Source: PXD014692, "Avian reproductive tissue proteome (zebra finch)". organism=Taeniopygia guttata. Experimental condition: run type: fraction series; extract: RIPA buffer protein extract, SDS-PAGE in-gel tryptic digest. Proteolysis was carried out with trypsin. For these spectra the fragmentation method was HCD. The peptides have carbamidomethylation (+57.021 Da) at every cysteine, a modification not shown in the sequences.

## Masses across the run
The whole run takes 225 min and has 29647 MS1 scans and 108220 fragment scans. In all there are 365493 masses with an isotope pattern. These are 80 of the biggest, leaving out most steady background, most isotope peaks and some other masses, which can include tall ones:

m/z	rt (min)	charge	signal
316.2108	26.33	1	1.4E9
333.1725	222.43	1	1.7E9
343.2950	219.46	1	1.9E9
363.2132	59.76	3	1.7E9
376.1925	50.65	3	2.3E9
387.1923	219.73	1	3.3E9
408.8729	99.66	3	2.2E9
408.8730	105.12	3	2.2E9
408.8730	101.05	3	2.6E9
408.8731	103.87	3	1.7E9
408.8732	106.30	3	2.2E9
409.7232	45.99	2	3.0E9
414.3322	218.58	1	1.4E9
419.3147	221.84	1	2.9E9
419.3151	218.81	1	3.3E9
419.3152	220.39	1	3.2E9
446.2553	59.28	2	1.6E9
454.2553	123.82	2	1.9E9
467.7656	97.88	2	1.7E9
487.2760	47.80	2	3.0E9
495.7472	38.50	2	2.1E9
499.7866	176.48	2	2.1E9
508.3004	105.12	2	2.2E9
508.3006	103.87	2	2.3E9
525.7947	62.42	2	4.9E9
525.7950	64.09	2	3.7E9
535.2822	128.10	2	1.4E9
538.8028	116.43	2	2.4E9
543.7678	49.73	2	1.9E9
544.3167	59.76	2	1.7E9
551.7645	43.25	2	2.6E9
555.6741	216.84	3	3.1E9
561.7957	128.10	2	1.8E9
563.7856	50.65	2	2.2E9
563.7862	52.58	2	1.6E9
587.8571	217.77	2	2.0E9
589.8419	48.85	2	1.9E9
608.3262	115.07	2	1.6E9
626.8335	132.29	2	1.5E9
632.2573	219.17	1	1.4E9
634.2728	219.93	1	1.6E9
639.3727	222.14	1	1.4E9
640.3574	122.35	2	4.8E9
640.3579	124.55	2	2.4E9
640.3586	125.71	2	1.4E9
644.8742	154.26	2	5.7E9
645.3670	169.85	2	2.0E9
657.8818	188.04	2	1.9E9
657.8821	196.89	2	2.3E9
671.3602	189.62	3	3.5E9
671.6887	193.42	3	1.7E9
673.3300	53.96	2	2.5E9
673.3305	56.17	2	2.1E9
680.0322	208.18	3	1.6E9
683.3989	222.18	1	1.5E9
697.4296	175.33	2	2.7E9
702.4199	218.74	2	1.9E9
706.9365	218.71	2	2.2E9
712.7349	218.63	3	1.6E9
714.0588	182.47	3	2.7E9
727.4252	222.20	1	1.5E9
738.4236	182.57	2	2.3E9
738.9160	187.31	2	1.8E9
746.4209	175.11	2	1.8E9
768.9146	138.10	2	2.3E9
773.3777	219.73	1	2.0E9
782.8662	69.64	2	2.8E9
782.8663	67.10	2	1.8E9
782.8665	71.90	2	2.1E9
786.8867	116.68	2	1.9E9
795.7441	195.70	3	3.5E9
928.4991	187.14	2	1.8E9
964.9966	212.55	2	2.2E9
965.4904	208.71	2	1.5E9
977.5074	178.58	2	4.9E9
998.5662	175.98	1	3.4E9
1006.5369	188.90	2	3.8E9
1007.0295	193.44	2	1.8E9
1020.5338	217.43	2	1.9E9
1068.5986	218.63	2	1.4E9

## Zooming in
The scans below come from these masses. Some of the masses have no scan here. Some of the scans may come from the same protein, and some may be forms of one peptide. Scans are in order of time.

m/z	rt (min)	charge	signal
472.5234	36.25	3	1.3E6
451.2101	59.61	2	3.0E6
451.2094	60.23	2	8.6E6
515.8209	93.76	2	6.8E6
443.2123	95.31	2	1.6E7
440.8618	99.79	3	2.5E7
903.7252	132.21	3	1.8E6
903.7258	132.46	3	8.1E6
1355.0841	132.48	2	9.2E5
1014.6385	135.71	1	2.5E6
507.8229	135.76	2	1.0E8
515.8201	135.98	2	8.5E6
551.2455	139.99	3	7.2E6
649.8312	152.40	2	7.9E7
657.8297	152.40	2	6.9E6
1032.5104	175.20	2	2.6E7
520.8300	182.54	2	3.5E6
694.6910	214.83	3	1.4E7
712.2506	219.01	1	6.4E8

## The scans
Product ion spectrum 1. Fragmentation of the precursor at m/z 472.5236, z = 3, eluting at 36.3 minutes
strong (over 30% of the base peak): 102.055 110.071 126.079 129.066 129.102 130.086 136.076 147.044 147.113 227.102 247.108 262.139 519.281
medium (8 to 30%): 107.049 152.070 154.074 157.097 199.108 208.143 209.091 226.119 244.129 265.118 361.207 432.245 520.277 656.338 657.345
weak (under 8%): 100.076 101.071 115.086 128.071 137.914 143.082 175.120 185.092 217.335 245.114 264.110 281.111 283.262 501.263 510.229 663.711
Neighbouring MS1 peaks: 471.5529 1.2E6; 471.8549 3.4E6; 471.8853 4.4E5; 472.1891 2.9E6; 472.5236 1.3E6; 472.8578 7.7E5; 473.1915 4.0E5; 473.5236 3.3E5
Marked peaks: none made
Candidate sequences: no peptide assigned

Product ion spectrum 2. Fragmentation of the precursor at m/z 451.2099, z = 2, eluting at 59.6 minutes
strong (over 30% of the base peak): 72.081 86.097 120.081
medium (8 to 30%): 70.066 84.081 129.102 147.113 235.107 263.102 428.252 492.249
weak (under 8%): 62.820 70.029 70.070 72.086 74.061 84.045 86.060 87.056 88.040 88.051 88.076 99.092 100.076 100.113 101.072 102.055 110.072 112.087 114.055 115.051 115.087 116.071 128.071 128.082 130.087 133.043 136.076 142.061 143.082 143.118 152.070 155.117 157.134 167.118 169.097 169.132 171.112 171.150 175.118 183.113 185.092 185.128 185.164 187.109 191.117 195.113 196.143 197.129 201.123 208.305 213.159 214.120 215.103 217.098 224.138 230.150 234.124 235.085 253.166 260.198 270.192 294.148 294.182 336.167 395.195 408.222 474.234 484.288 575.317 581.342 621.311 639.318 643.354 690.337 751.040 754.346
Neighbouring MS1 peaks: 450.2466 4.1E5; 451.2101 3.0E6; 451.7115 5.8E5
Marked peaks: 147.11 (y1), 294.15 (y2), 395.20 (y3), 492.25 (y4), 639.32 (y5), 754.35 (y6), 263.10 (b2), 129.10 (y1-H2O), 130.09 (y1-NH3), 230.15 (y2-CH4SO), 428.25 (y4-CH4SO), 474.23 (y4-H2O), 575.32 (y5-CH4SO), 621.31 (y5-H2O), 235.11 (a2), 70.07 (imm P), 74.06 (imm T), 84.08 (imm K-NH3), 88.04 (imm D), 120.08 (imm F)
Candidate sequences: {"FDFPTM[Oxidation]K": "99%"}
From: Lactoylglutathione lyase (GLO1, A0A674GFC7)

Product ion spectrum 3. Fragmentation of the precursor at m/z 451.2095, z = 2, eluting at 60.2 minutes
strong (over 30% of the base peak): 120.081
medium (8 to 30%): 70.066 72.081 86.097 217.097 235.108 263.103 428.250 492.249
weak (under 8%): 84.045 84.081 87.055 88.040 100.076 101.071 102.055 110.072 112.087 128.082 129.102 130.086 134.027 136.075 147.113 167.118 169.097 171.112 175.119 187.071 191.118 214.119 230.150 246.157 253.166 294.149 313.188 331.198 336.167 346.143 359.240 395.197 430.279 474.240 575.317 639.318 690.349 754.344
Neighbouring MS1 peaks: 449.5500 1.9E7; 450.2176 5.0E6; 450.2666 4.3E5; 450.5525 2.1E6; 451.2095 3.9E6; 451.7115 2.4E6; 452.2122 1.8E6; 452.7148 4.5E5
The same precursor as scan 2. Recurring here: scan 2's b2, y1, y2, y3, y4, y5 and y6.
Marked peaks: 147.11 (y1), 294.15 (y2), 395.20 (y3), 492.25 (y4), 639.32 (y5), 754.34 (y6), 263.10 (b2), 129.10 (y1-H2O), 130.09 (y1-NH3), 230.15 (y2-CH4SO), 331.20 (y3-CH4SO), 428.25 (y4-CH4SO), 474.24 (y4-H2O), 575.32 (y5-CH4SO), 690.35 (y6-CH4SO), 235.11 (a2), 346.14 (int. PTM[Oxidation]), 70.07 (imm P), 84.08 (imm K-NH3), 88.04 (imm D), 120.08 (imm F)
Candidate sequences: {"FDFPTM[Oxidation]K": "99%"}
From: Lactoylglutathione lyase (GLO1, A0A674GFC7)

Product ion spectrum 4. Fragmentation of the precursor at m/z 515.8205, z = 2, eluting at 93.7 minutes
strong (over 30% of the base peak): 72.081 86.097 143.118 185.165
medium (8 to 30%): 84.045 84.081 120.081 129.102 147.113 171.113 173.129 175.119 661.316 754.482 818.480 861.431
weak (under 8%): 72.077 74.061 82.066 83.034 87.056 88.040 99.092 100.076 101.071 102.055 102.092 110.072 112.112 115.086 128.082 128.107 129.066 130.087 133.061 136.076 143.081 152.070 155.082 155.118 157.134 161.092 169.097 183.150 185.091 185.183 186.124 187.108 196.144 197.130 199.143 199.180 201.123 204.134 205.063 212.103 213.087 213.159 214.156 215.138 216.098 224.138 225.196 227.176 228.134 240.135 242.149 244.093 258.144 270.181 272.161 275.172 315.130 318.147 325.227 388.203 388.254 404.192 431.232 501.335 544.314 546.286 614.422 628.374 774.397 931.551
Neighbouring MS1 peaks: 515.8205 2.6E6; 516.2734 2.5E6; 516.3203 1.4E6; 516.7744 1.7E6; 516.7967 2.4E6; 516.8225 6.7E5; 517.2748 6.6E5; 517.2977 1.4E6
Marked peaks: 147.11 (y1), 275.17 (y2), 388.25 (y3), 501.34 (y4), 614.42 (y5), 818.48 (y7), 213.16 (b2), 270.18 (b3), 129.10 (y1-H2O), 130.09 (y1-NH3), 258.14 (y2-NH3), 754.48 (y7-CH4SO), 185.17 (a2), 143.12 (int. LG-CO), 171.11 (int. LG), 199.18 (int. IL-CO), 205.06 (int. GM[Oxidation]), 214.16 (int. LQ-CO), 227.18 (int. IL), 242.15 (int. LQ), 318.15 (int. LGM[Oxidation]), 431.23 (int. LGM[Oxidation]I), 72.08 (imm V), 84.05 (imm Q-NH3), 84.08 (imm K-NH3), 86.10 (imm L/I), 101.07 (imm Q)
Candidate sequences: {"VLGM[Oxidation]ILLQK": "99%"}
From: Lactoylglutathione lyase (GLO1, A0A674GFC7)

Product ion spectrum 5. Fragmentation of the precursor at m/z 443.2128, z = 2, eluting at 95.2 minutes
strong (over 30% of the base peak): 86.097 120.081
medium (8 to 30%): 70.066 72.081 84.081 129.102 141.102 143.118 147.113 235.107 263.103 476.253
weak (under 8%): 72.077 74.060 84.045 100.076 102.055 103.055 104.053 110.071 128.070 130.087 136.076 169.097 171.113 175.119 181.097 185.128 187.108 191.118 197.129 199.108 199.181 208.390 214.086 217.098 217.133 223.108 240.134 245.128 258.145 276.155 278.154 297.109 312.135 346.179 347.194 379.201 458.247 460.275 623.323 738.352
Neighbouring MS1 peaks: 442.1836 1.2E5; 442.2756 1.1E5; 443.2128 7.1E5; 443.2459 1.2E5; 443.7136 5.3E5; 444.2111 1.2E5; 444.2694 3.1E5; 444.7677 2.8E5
Against scan 3, this peptide measures about 15.99 Da lighter. Recurring here: that scan's b2 and y1. Moved by the same mass: that scan's y2 to 278.15, y3 to 379.20, y4 to 476.25, y5 to 623.32, y6 to 738.35.
Marked peaks: 147.11 (y1), 278.15 (y2), 379.20 (y3), 476.25 (y4), 623.32 (y5), 738.35 (y6), 263.10 (b2), 129.10 (y1-H2O), 130.09 (y1-NH3), 458.25 (y4-H2O), 235.11 (a2), 171.11 (int. PT-CO), 181.10 (int. PT-H2O), 199.11 (int. PT), 217.13 (int. FP-CO), 245.13 (int. FP), 346.18 (int. FPT), 70.07 (imm P), 74.06 (imm T), 84.08 (imm K-NH3), 104.05 (imm M), 120.08 (imm F)
Candidate sequences: {"FDFPTMK": "99%"}
From: Lactoylglutathione lyase (GLO1, A0A674GFC7)

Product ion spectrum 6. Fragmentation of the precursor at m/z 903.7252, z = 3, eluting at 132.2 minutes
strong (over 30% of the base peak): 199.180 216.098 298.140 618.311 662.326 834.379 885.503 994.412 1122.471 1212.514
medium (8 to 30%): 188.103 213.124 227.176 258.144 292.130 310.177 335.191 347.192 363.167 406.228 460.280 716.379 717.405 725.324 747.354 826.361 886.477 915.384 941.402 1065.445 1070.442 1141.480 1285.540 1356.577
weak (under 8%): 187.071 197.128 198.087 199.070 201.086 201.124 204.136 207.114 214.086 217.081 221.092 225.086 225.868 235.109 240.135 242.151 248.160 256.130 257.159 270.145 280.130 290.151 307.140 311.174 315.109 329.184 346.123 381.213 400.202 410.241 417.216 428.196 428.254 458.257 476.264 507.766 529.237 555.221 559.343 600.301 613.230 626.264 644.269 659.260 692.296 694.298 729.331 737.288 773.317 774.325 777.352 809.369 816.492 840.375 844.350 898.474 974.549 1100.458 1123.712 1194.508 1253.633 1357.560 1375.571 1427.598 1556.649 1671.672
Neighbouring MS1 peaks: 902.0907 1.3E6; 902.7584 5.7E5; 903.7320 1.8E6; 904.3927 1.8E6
Marked peaks: 248.16 (y2), 335.19 (y3), 406.23 (y4), 618.31 (y6), 747.35 (y7), 834.38 (y8), 994.41 (y9), 1065.45 (y10), 1122.47 (y11), 1285.54 (y12), 1356.58 (y13), 1427.60 (y14), 1556.65 (y15), 1671.67 (y16), 1100.46 (y21(2+)), 213.12 (b2), 310.18 (b3), 381.21 (b4), 600.30 (y6-H2O), 729.33 (y7-H2O), 280.13 (int. PAE-H2O), 292.13 (int. AYG), 298.14 (int. PAE), 315.11 (int. PCG), 346.12 (int. TDE), 363.17 (int. AAYG), 428.20 (int. PCGL), 555.22 (int. PAEPC), 644.27 (int. PCGLTD)
Candidate sequences: {"[Acetyl]-AVPAEPCGLTDEAAYGACSEPDASTK": "99%"}
From: Lactoylglutathione lyase (GLO1, A0A674GFC7)

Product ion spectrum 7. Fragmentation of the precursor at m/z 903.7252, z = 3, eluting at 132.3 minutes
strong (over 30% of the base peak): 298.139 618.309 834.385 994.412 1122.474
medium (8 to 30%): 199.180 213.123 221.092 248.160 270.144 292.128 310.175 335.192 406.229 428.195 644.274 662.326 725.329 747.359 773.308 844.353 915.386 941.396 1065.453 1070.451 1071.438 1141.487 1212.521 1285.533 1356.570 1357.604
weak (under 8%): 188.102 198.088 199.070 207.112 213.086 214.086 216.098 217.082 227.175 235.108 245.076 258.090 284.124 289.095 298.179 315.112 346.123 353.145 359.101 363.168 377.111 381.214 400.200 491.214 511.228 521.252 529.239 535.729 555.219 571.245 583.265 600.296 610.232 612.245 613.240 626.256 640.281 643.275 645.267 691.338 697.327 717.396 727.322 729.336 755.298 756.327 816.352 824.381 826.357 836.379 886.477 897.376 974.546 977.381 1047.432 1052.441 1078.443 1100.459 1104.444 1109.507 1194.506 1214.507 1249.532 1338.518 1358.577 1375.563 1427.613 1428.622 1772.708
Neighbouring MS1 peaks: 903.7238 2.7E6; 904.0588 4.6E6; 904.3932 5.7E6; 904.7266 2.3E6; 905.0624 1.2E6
Same precursor as scan 6 and at about the same time. Recurring here: scan 6's y8, y9, y10, y11, y12, y13, y14 and y21(2+).
Marked peaks: 248.16 (y2), 335.19 (y3), 406.23 (y4), 521.25 (y5), 618.31 (y6), 747.36 (y7), 834.39 (y8), 994.41 (y9), 1065.45 (y10), 1122.47 (y11), 1285.53 (y12), 643.28 (y12(2+)), 1356.57 (y13), 1427.61 (y14), 1772.71 (y17), 1100.46 (y21(2+)), 213.12 (b2), 310.18 (b3), 381.21 (b4), 600.30 (y6-H2O), 729.34 (y7-H2O), 977.38 (y9-NH3), 1047.43 (y10-H2O), 1104.44 (y11-H2O), 199.07 (int. TD-H2O), 207.11 (int. AY-CO), 213.09 (int. PD), 217.08 (int. TD), 221.09 (int. YG), 235.11 (int. AY), 245.08 (int. DE), 258.09 (int. PC), 284.12 (int. PDA), 289.10 (int. GAC), 292.13 (int. AYG), 298.14 (int. PAE), 315.11 (int. PCG), 346.12 (int. TDE), 359.10 (int. CSE-H2O), 363.17 (int. AAYG), 377.11 (int. CSE), 428.20 (int. PCGL), 529.24 (int. PCGLT), 555.22 (int. PAEPC), 612.25 (int. PAEPCG), 644.27 (int. PCGLTD), 1428.62 (y14 M+1)
Candidate sequences: {"[Acetyl]-AVPAEPCGLTDEAAYGACSEPDASTK": "99%"}
From: Lactoylglutathione lyase (GLO1, A0A674GFC7)

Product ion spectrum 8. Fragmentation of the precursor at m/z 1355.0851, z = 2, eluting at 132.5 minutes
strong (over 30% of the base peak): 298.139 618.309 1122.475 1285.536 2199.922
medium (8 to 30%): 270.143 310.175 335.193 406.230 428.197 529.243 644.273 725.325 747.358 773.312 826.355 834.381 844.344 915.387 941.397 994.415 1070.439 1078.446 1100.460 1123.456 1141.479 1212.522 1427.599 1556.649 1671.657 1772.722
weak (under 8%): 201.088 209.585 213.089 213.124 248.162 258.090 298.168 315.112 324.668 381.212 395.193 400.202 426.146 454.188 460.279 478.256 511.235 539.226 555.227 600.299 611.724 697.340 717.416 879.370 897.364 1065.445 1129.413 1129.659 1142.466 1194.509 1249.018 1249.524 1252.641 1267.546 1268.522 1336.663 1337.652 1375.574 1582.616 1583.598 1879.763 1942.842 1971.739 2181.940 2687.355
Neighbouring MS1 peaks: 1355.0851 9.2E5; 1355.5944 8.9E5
Same neutral mass as scan 6, at another charge and at about the same time. Recurring here: scan 6's y9, y10, y11, y12, y14, y15, y16 and y21(2+).
Marked peaks: 248.16 (y2), 335.19 (y3), 406.23 (y4), 618.31 (y6), 747.36 (y7), 834.38 (y8), 994.42 (y9), 1065.45 (y10), 1122.48 (y11), 1285.54 (y12), 1427.60 (y14), 1556.65 (y15), 1671.66 (y16), 1772.72 (y17), 1942.84 (y19), 2199.92 (y21), 1100.46 (y21(2+)), 1249.02 (y24(2+)), 213.12 (b2), 310.18 (b3), 381.21 (b4), 600.30 (y6-H2O), 1267.55 (y12-H2O), 1268.52 (y12-NH3), 2181.94 (y21-H2O), 201.09 (int. AE), 258.09 (int. PC), 298.14 (int. PAE), 315.11 (int. PCG), 395.19 (int. PAEP), 428.20 (int. PCGL), 529.24 (int. PCGLT), 644.27 (int. PCGLTD), 1249.52 (y24(2+) M+1)
Candidate sequences: {"[Acetyl]-AVPAEPCGLTDEAAYGACSEPDASTK": "99%"}
From: Lactoylglutathione lyase (GLO1, A0A674GFC7)

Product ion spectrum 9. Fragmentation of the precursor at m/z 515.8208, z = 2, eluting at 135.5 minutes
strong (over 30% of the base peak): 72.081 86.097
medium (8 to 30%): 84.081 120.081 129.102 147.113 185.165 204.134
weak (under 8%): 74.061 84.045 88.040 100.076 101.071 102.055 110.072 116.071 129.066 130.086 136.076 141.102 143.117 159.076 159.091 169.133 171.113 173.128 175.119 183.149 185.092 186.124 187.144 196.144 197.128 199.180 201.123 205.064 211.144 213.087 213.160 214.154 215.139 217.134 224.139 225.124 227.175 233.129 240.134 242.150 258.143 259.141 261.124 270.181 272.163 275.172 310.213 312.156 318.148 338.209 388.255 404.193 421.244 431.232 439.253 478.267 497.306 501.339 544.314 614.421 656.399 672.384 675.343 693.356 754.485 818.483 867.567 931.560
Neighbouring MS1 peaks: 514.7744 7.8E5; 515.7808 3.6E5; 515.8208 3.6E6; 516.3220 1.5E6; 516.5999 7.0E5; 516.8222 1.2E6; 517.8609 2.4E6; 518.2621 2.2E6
The same precursor as scan 4, but 42 min later. The peaks in common include scan 4's b2, b3, y1, y2, y3, y4, y5 and y7.
Marked peaks: 147.11 (y1), 275.17 (y2), 388.26 (y3), 501.34 (y4), 614.42 (y5), 818.48 (y7), 931.56 (y8), 213.16 (b2), 270.18 (b3), 129.10 (y1-H2O), 130.09 (y1-NH3), 258.14 (y2-NH3), 754.49 (y7-CH4SO), 867.57 (y8-CH4SO), 185.17 (a2), 143.12 (int. LG-CO), 171.11 (int. LG), 199.18 (int. IL-CO), 205.06 (int. GM[Oxidation]), 214.15 (int. LQ-CO), 227.18 (int. IL), 242.15 (int. LQ), 318.15 (int. LGM[Oxidation]), 431.23 (int. LGM[Oxidation]I), 72.08 (imm V), 84.05 (imm Q-NH3), 84.08 (imm K-NH3), 86.10 (imm L/I), 101.07 (imm Q)
Candidate sequences: {"VLGM[Oxidation]ILLQK": "99%"}
From: Lactoylglutathione lyase (GLO1, A0A674GFC7)

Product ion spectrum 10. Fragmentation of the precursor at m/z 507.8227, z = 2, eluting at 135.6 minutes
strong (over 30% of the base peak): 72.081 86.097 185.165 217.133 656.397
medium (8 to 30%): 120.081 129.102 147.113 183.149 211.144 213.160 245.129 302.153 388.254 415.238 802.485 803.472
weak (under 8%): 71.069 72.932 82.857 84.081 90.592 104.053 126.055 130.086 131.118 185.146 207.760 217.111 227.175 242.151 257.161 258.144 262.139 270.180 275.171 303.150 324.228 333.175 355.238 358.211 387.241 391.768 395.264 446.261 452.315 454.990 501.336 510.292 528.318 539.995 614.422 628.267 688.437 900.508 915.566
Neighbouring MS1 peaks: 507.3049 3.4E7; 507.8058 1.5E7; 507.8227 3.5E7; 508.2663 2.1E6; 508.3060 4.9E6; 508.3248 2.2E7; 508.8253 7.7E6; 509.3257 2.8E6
Relative to scan 4, the neutral mass is about 16.00 Da lighter. Recurring here: scan 4's b2, b3, y1, y2, y3, y4 and y5. Shifted by that mass: that scan's y7 to 802.49.
Marked peaks: 147.11 (y1), 275.17 (y2), 388.25 (y3), 501.34 (y4), 614.42 (y5), 802.49 (y7), 915.57 (y8), 213.16 (b2), 270.18 (b3), 129.10 (y1-H2O), 130.09 (y1-NH3), 257.16 (y2-H2O), 258.14 (y2-NH3), 185.17 (a2), 227.18 (int. IL), 242.15 (int. LQ), 302.15 (int. LGM), 415.24 (int. LGMI), 72.08 (imm V), 84.08 (imm K-NH3), 86.10 (imm L/I), 104.05 (imm M)
Candidate sequences: {"VLGMILLQK": "99%"}
From: Lactoylglutathione lyase (GLO1, A0A674GFC7)
Probable second peptide in the scan: LPFPIIADK, charge 2, m/z 507.31; its peaks: 211.14 (b2), 262.14 (y2), 333.18 (y3), 358.21 (b3), 446.26 (y4), 656.40 (y6)

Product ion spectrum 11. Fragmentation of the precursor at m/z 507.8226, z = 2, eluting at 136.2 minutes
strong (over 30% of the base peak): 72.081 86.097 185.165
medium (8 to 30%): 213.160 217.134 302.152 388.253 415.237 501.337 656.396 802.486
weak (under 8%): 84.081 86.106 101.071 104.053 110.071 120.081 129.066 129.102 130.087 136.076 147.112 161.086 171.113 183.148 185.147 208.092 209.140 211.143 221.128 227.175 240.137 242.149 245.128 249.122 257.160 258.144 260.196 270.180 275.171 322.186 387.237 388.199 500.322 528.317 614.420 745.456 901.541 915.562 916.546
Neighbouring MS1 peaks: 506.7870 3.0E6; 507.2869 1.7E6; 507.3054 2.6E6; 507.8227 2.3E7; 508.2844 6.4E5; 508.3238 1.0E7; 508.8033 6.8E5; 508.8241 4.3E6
The same precursor as scan 10. Recurring here: scan 10's b3, y1, y2, y3, y4, y5, y7 and y8.
Marked peaks: 147.11 (y1), 275.17 (y2), 388.25 (y3), 501.34 (y4), 614.42 (y5), 745.46 (y6), 802.49 (y7), 915.56 (y8), 213.16 (b2), 270.18 (b3), 129.10 (y1-H2O), 130.09 (y1-NH3), 257.16 (y2-H2O), 258.14 (y2-NH3), 185.17 (a2), 171.11 (int. LG), 227.18 (int. IL), 242.15 (int. LQ), 302.15 (int. LGM), 415.24 (int. LGMI), 72.08 (imm V), 84.08 (imm K-NH3), 86.10 (imm L/I), 101.07 (imm Q), 104.05 (imm M)
Candidate sequences: {"VLGMILLQK": "99%"}
From: Lactoylglutathione lyase (GLO1, A0A674GFC7)

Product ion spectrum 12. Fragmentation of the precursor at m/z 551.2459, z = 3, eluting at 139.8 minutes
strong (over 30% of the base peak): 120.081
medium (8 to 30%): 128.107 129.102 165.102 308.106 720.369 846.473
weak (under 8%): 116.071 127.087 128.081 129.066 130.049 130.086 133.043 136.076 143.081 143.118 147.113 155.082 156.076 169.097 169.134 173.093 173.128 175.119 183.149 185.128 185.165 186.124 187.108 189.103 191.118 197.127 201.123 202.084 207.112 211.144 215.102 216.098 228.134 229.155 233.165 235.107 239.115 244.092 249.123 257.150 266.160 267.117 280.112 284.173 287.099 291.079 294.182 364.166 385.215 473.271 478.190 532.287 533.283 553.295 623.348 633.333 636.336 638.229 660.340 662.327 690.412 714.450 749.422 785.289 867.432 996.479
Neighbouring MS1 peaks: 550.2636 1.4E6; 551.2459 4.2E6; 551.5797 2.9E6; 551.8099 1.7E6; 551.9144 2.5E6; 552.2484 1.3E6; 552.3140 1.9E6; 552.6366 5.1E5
Marked peaks: 147.11 (y1), 284.17 (y2), 385.22 (y3), 532.29 (y4), 633.33 (y5), 720.37 (y6), 867.43 (y7), 996.48 (y8), 308.11 (b2), 785.29 (b6), 129.10 (y1-H2O), 130.09 (y1-NH3), 266.16 (y2-H2O), 638.23 (b5-H2O), 280.11 (a2), 207.11 (int. FS-CO), 216.10 (int. NE-CO), 235.11 (int. FS), 239.12 (int. TH), 244.09 (int. NE), 249.12 (int. TF), 478.19 (int. FSNE), 120.08 (imm F), 133.04 (imm C(cam))
Candidate sequences: {"FCFSNEFSTFTHK": "99%"}
From: Transmembrane p24 trafficking protein 7 (A0A674HQC9)

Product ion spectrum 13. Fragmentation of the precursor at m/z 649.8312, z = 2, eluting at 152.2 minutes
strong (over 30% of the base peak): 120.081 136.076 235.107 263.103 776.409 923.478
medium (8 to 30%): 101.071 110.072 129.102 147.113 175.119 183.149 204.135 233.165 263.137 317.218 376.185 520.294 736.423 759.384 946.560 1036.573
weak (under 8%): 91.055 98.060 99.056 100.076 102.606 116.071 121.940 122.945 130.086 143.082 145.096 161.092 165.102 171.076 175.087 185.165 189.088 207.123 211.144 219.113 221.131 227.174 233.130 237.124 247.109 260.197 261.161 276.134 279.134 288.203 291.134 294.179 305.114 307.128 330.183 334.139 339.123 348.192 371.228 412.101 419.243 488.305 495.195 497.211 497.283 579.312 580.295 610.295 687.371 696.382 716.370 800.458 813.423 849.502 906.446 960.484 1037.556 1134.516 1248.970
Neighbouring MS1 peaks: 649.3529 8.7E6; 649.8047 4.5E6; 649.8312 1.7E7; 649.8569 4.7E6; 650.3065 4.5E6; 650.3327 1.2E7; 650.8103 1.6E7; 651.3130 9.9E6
Marked peaks: 175.12 (y1), 288.20 (y2), 419.24 (y3), 520.29 (y4), 776.41 (y6), 923.48 (y7), 263.10 (b2), 376.19 (b3), 759.38 (y6-NH3), 906.45 (y7-NH3), 235.11 (a2), 348.19 (a3), 233.17 (int. FI-CO), 261.16 (int. FI), 276.13 (int. FQ), 101.07 (imm Q), 120.08 (imm F)
Candidate sequences: {"DFIFQQTMLR": "99%"}
From: Lactoylglutathione lyase (GLO1, A0A674GFC7)

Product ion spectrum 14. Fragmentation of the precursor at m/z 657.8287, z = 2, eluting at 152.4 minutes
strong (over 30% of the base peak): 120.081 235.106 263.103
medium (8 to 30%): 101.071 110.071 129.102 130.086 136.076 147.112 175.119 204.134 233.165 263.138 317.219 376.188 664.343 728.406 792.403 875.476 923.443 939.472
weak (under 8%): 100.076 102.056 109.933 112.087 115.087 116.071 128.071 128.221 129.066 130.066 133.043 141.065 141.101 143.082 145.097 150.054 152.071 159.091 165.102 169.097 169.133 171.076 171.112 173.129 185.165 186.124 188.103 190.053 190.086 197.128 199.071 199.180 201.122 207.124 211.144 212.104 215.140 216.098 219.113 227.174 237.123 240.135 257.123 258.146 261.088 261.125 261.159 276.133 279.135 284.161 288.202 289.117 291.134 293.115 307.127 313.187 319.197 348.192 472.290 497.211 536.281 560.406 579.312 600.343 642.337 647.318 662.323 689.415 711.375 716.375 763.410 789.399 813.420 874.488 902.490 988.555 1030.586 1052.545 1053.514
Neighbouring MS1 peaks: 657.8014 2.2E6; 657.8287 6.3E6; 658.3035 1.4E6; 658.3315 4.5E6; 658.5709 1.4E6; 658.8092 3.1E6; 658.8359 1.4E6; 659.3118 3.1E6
Compared with scan 13, this peptide measures about 16.00 Da heavier. Shared peaks include that scan's b2, b3, y1 and y2. Moved by the same mass: that scan's y4 to 536.28, y6 to 792.40, y7 to 939.47.
Marked peaks: 175.12 (y1), 288.20 (y2), 536.28 (y4), 664.34 (y5), 792.40 (y6), 939.47 (y7), 1052.55 (y8), 263.10 (b2), 376.19 (b3), 472.29 (y4-CH4SO), 600.34 (y5-CH4SO), 647.32 (y5-NH3), 728.41 (y6-CH4SO), 875.48 (y7-CH4SO), 988.56 (y8-CH4SO), 235.11 (a2), 348.19 (a3), 233.17 (int. FI-CO), 257.12 (int. QQ), 261.13 (int. M[Oxidation]L), 261.16 (int. FI), 276.13 (int. FQ), 101.07 (imm Q), 112.09 (imm R-NH3), 120.08 (imm F)
Candidate sequences: {"DFIFQQTM[Oxidation]LR": "99%"}
From: Lactoylglutathione lyase (GLO1, A0A674GFC7)

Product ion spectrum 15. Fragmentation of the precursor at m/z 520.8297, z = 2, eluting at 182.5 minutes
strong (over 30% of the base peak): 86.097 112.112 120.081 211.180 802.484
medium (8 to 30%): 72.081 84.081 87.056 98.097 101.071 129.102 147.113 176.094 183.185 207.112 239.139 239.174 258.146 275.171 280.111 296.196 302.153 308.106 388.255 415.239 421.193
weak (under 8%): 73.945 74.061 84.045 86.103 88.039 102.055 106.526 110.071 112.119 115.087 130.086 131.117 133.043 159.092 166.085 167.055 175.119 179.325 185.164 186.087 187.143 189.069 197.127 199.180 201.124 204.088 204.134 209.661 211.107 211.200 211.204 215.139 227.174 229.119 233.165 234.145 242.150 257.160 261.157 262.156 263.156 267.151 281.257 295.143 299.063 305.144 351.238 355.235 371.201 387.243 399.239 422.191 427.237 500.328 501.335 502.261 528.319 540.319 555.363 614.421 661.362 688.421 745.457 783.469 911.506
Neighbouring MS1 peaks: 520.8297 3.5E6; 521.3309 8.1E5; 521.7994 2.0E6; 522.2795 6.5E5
Against scan 10, the neutral mass is about 26.01 Da heavier. Recurring here: that scan's y1, y2, y3, y4, y5 and y7. Moved by the same mass: scan 10's b2 to 239.17, b3 to 296.20.
Marked peaks: 147.11 (y1), 275.17 (y2), 388.26 (y3), 501.34 (y4), 614.42 (y5), 745.46 (y6), 802.48 (y7), 239.17 (b2), 296.20 (b3), 427.24 (b4), 540.32 (b5), 129.10 (y1-H2O), 130.09 (y1-NH3), 257.16 (y2-H2O), 258.15 (y2-NH3), 98.10 (a1), 211.18 (a2), 399.24 (a4), 189.07 (int. GM), 199.18 (int. IL-CO), 227.17 (int. IL), 242.15 (int. LQ), 302.15 (int. LGM), 355.24 (int. LLQ), 415.24 (int. LGMI), 72.08 (imm V), 84.05 (imm Q-NH3), 84.08 (imm K-NH3), 86.10 (imm L/I), 101.07 (imm Q)
Candidate sequences: {"[Delta:H(2)C(2)]-VLGMILLQK": "90%"}
From: Lactoylglutathione lyase (GLO1, A0A674GFC7)

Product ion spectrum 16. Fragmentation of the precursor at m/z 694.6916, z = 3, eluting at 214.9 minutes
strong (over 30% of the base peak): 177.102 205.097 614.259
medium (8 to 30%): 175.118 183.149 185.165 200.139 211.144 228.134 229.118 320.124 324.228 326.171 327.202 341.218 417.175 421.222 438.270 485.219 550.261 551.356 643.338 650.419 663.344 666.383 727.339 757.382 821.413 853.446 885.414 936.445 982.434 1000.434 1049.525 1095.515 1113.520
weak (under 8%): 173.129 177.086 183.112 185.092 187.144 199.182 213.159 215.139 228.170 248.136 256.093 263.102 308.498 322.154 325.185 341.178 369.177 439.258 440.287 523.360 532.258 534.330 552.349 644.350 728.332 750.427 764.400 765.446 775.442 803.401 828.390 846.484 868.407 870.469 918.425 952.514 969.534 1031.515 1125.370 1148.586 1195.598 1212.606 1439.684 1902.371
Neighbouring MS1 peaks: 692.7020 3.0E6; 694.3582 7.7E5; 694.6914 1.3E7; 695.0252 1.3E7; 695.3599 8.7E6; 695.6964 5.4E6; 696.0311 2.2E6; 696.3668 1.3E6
Marked peaks: 175.12 (y1), 322.15 (y2), 485.22 (y3), 614.26 (y4), 727.34 (y5), 828.39 (y6), 885.41 (y7), 1000.43 (y8), 1113.52 (y9), 1212.61 (y10), 663.34 (y11(2+)), 205.10 (b2), 320.12 (b3), 417.18 (b4), 643.34 (b6), 757.38 (b7), 870.47 (b8), 969.53 (b9), 550.26 (y4-CH4SO), 821.41 (y7-CH4SO), 936.45 (y8-CH4SO), 982.43 (y8-H2O), 1049.53 (y9-CH4SO), 1095.52 (y9-H2O), 1148.59 (y10-CH4SO), 853.45 (b8-NH3), 952.51 (b9-NH3), 177.10 (a2), 183.15 (int. PL-CO), 185.17 (int. LV-CO), 187.14 (int. TI-CO), 200.14 (int. LN-CO), 211.14 (int. PL), 213.16 (int. LV), 215.14 (int. TI), 228.13 (int. LN), 229.12 (int. LD), 263.10 (int. FD), 324.23 (int. PLL), 326.17 (int. DPL), 327.20 (int. NLV), 341.22 (int. LLN), 438.27 (int. PLLN), 440.29 (int. LNLV), 551.36 (int. PLLNL), 650.42 (int. PLLNLV)
Candidate sequences: {"GFDPLLNLVLDGTIEYM[Oxidation]R": "99%"}
From: Sm domain-containing protein (H0YP70)

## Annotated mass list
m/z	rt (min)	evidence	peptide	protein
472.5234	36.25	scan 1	unknown	-
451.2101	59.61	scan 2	FDFPTM[Oxidation]K	GLO1
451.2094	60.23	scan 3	FDFPTM[Oxidation]K	GLO1
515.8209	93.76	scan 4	VLGM[Oxidation]ILLQK	GLO1
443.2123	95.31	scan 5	FDFPTMK	GLO1
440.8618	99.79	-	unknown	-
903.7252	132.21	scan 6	[Acetyl]-AVPAEPCGLTDEAAYGACSEPDASTK	GLO1
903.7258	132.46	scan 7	[Acetyl]-AVPAEPCGLTDEAAYGACSEPDASTK	GLO1
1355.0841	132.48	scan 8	[Acetyl]-AVPAEPCGLTDEAAYGACSEPDASTK	GLO1
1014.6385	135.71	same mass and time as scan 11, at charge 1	VLGMILLQK	GLO1
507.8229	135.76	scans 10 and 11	VLGMILLQK	GLO1
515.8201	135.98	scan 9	VLGM[Oxidation]ILLQK	GLO1
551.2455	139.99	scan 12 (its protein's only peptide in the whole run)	FCFSNEFSTFTHK	Transmembrane p24 trafficking protein 7 (A0A674HQC9) (rests on one peptide)
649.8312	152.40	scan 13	DFIFQQTMLR	GLO1
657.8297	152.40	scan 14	DFIFQQTM[Oxidation]LR	GLO1
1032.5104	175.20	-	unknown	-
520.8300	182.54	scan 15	[Delta:H(2)C(2)]-VLGMILLQK	GLO1
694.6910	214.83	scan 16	GFDPLLNLVLDGTIEYM[Oxidation]R	Sm domain-containing protein (H0YP70)
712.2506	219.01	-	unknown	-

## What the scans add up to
- Scans 2, 3, 4, 5, 6, 7, 8, 9, 10, 11, 13, 14 and 15: 4 peptides of Lactoylglutathione lyase (GLO1, A0A674GFC7). These scans cover residues 2-37 and 51-66 of its 195 residues.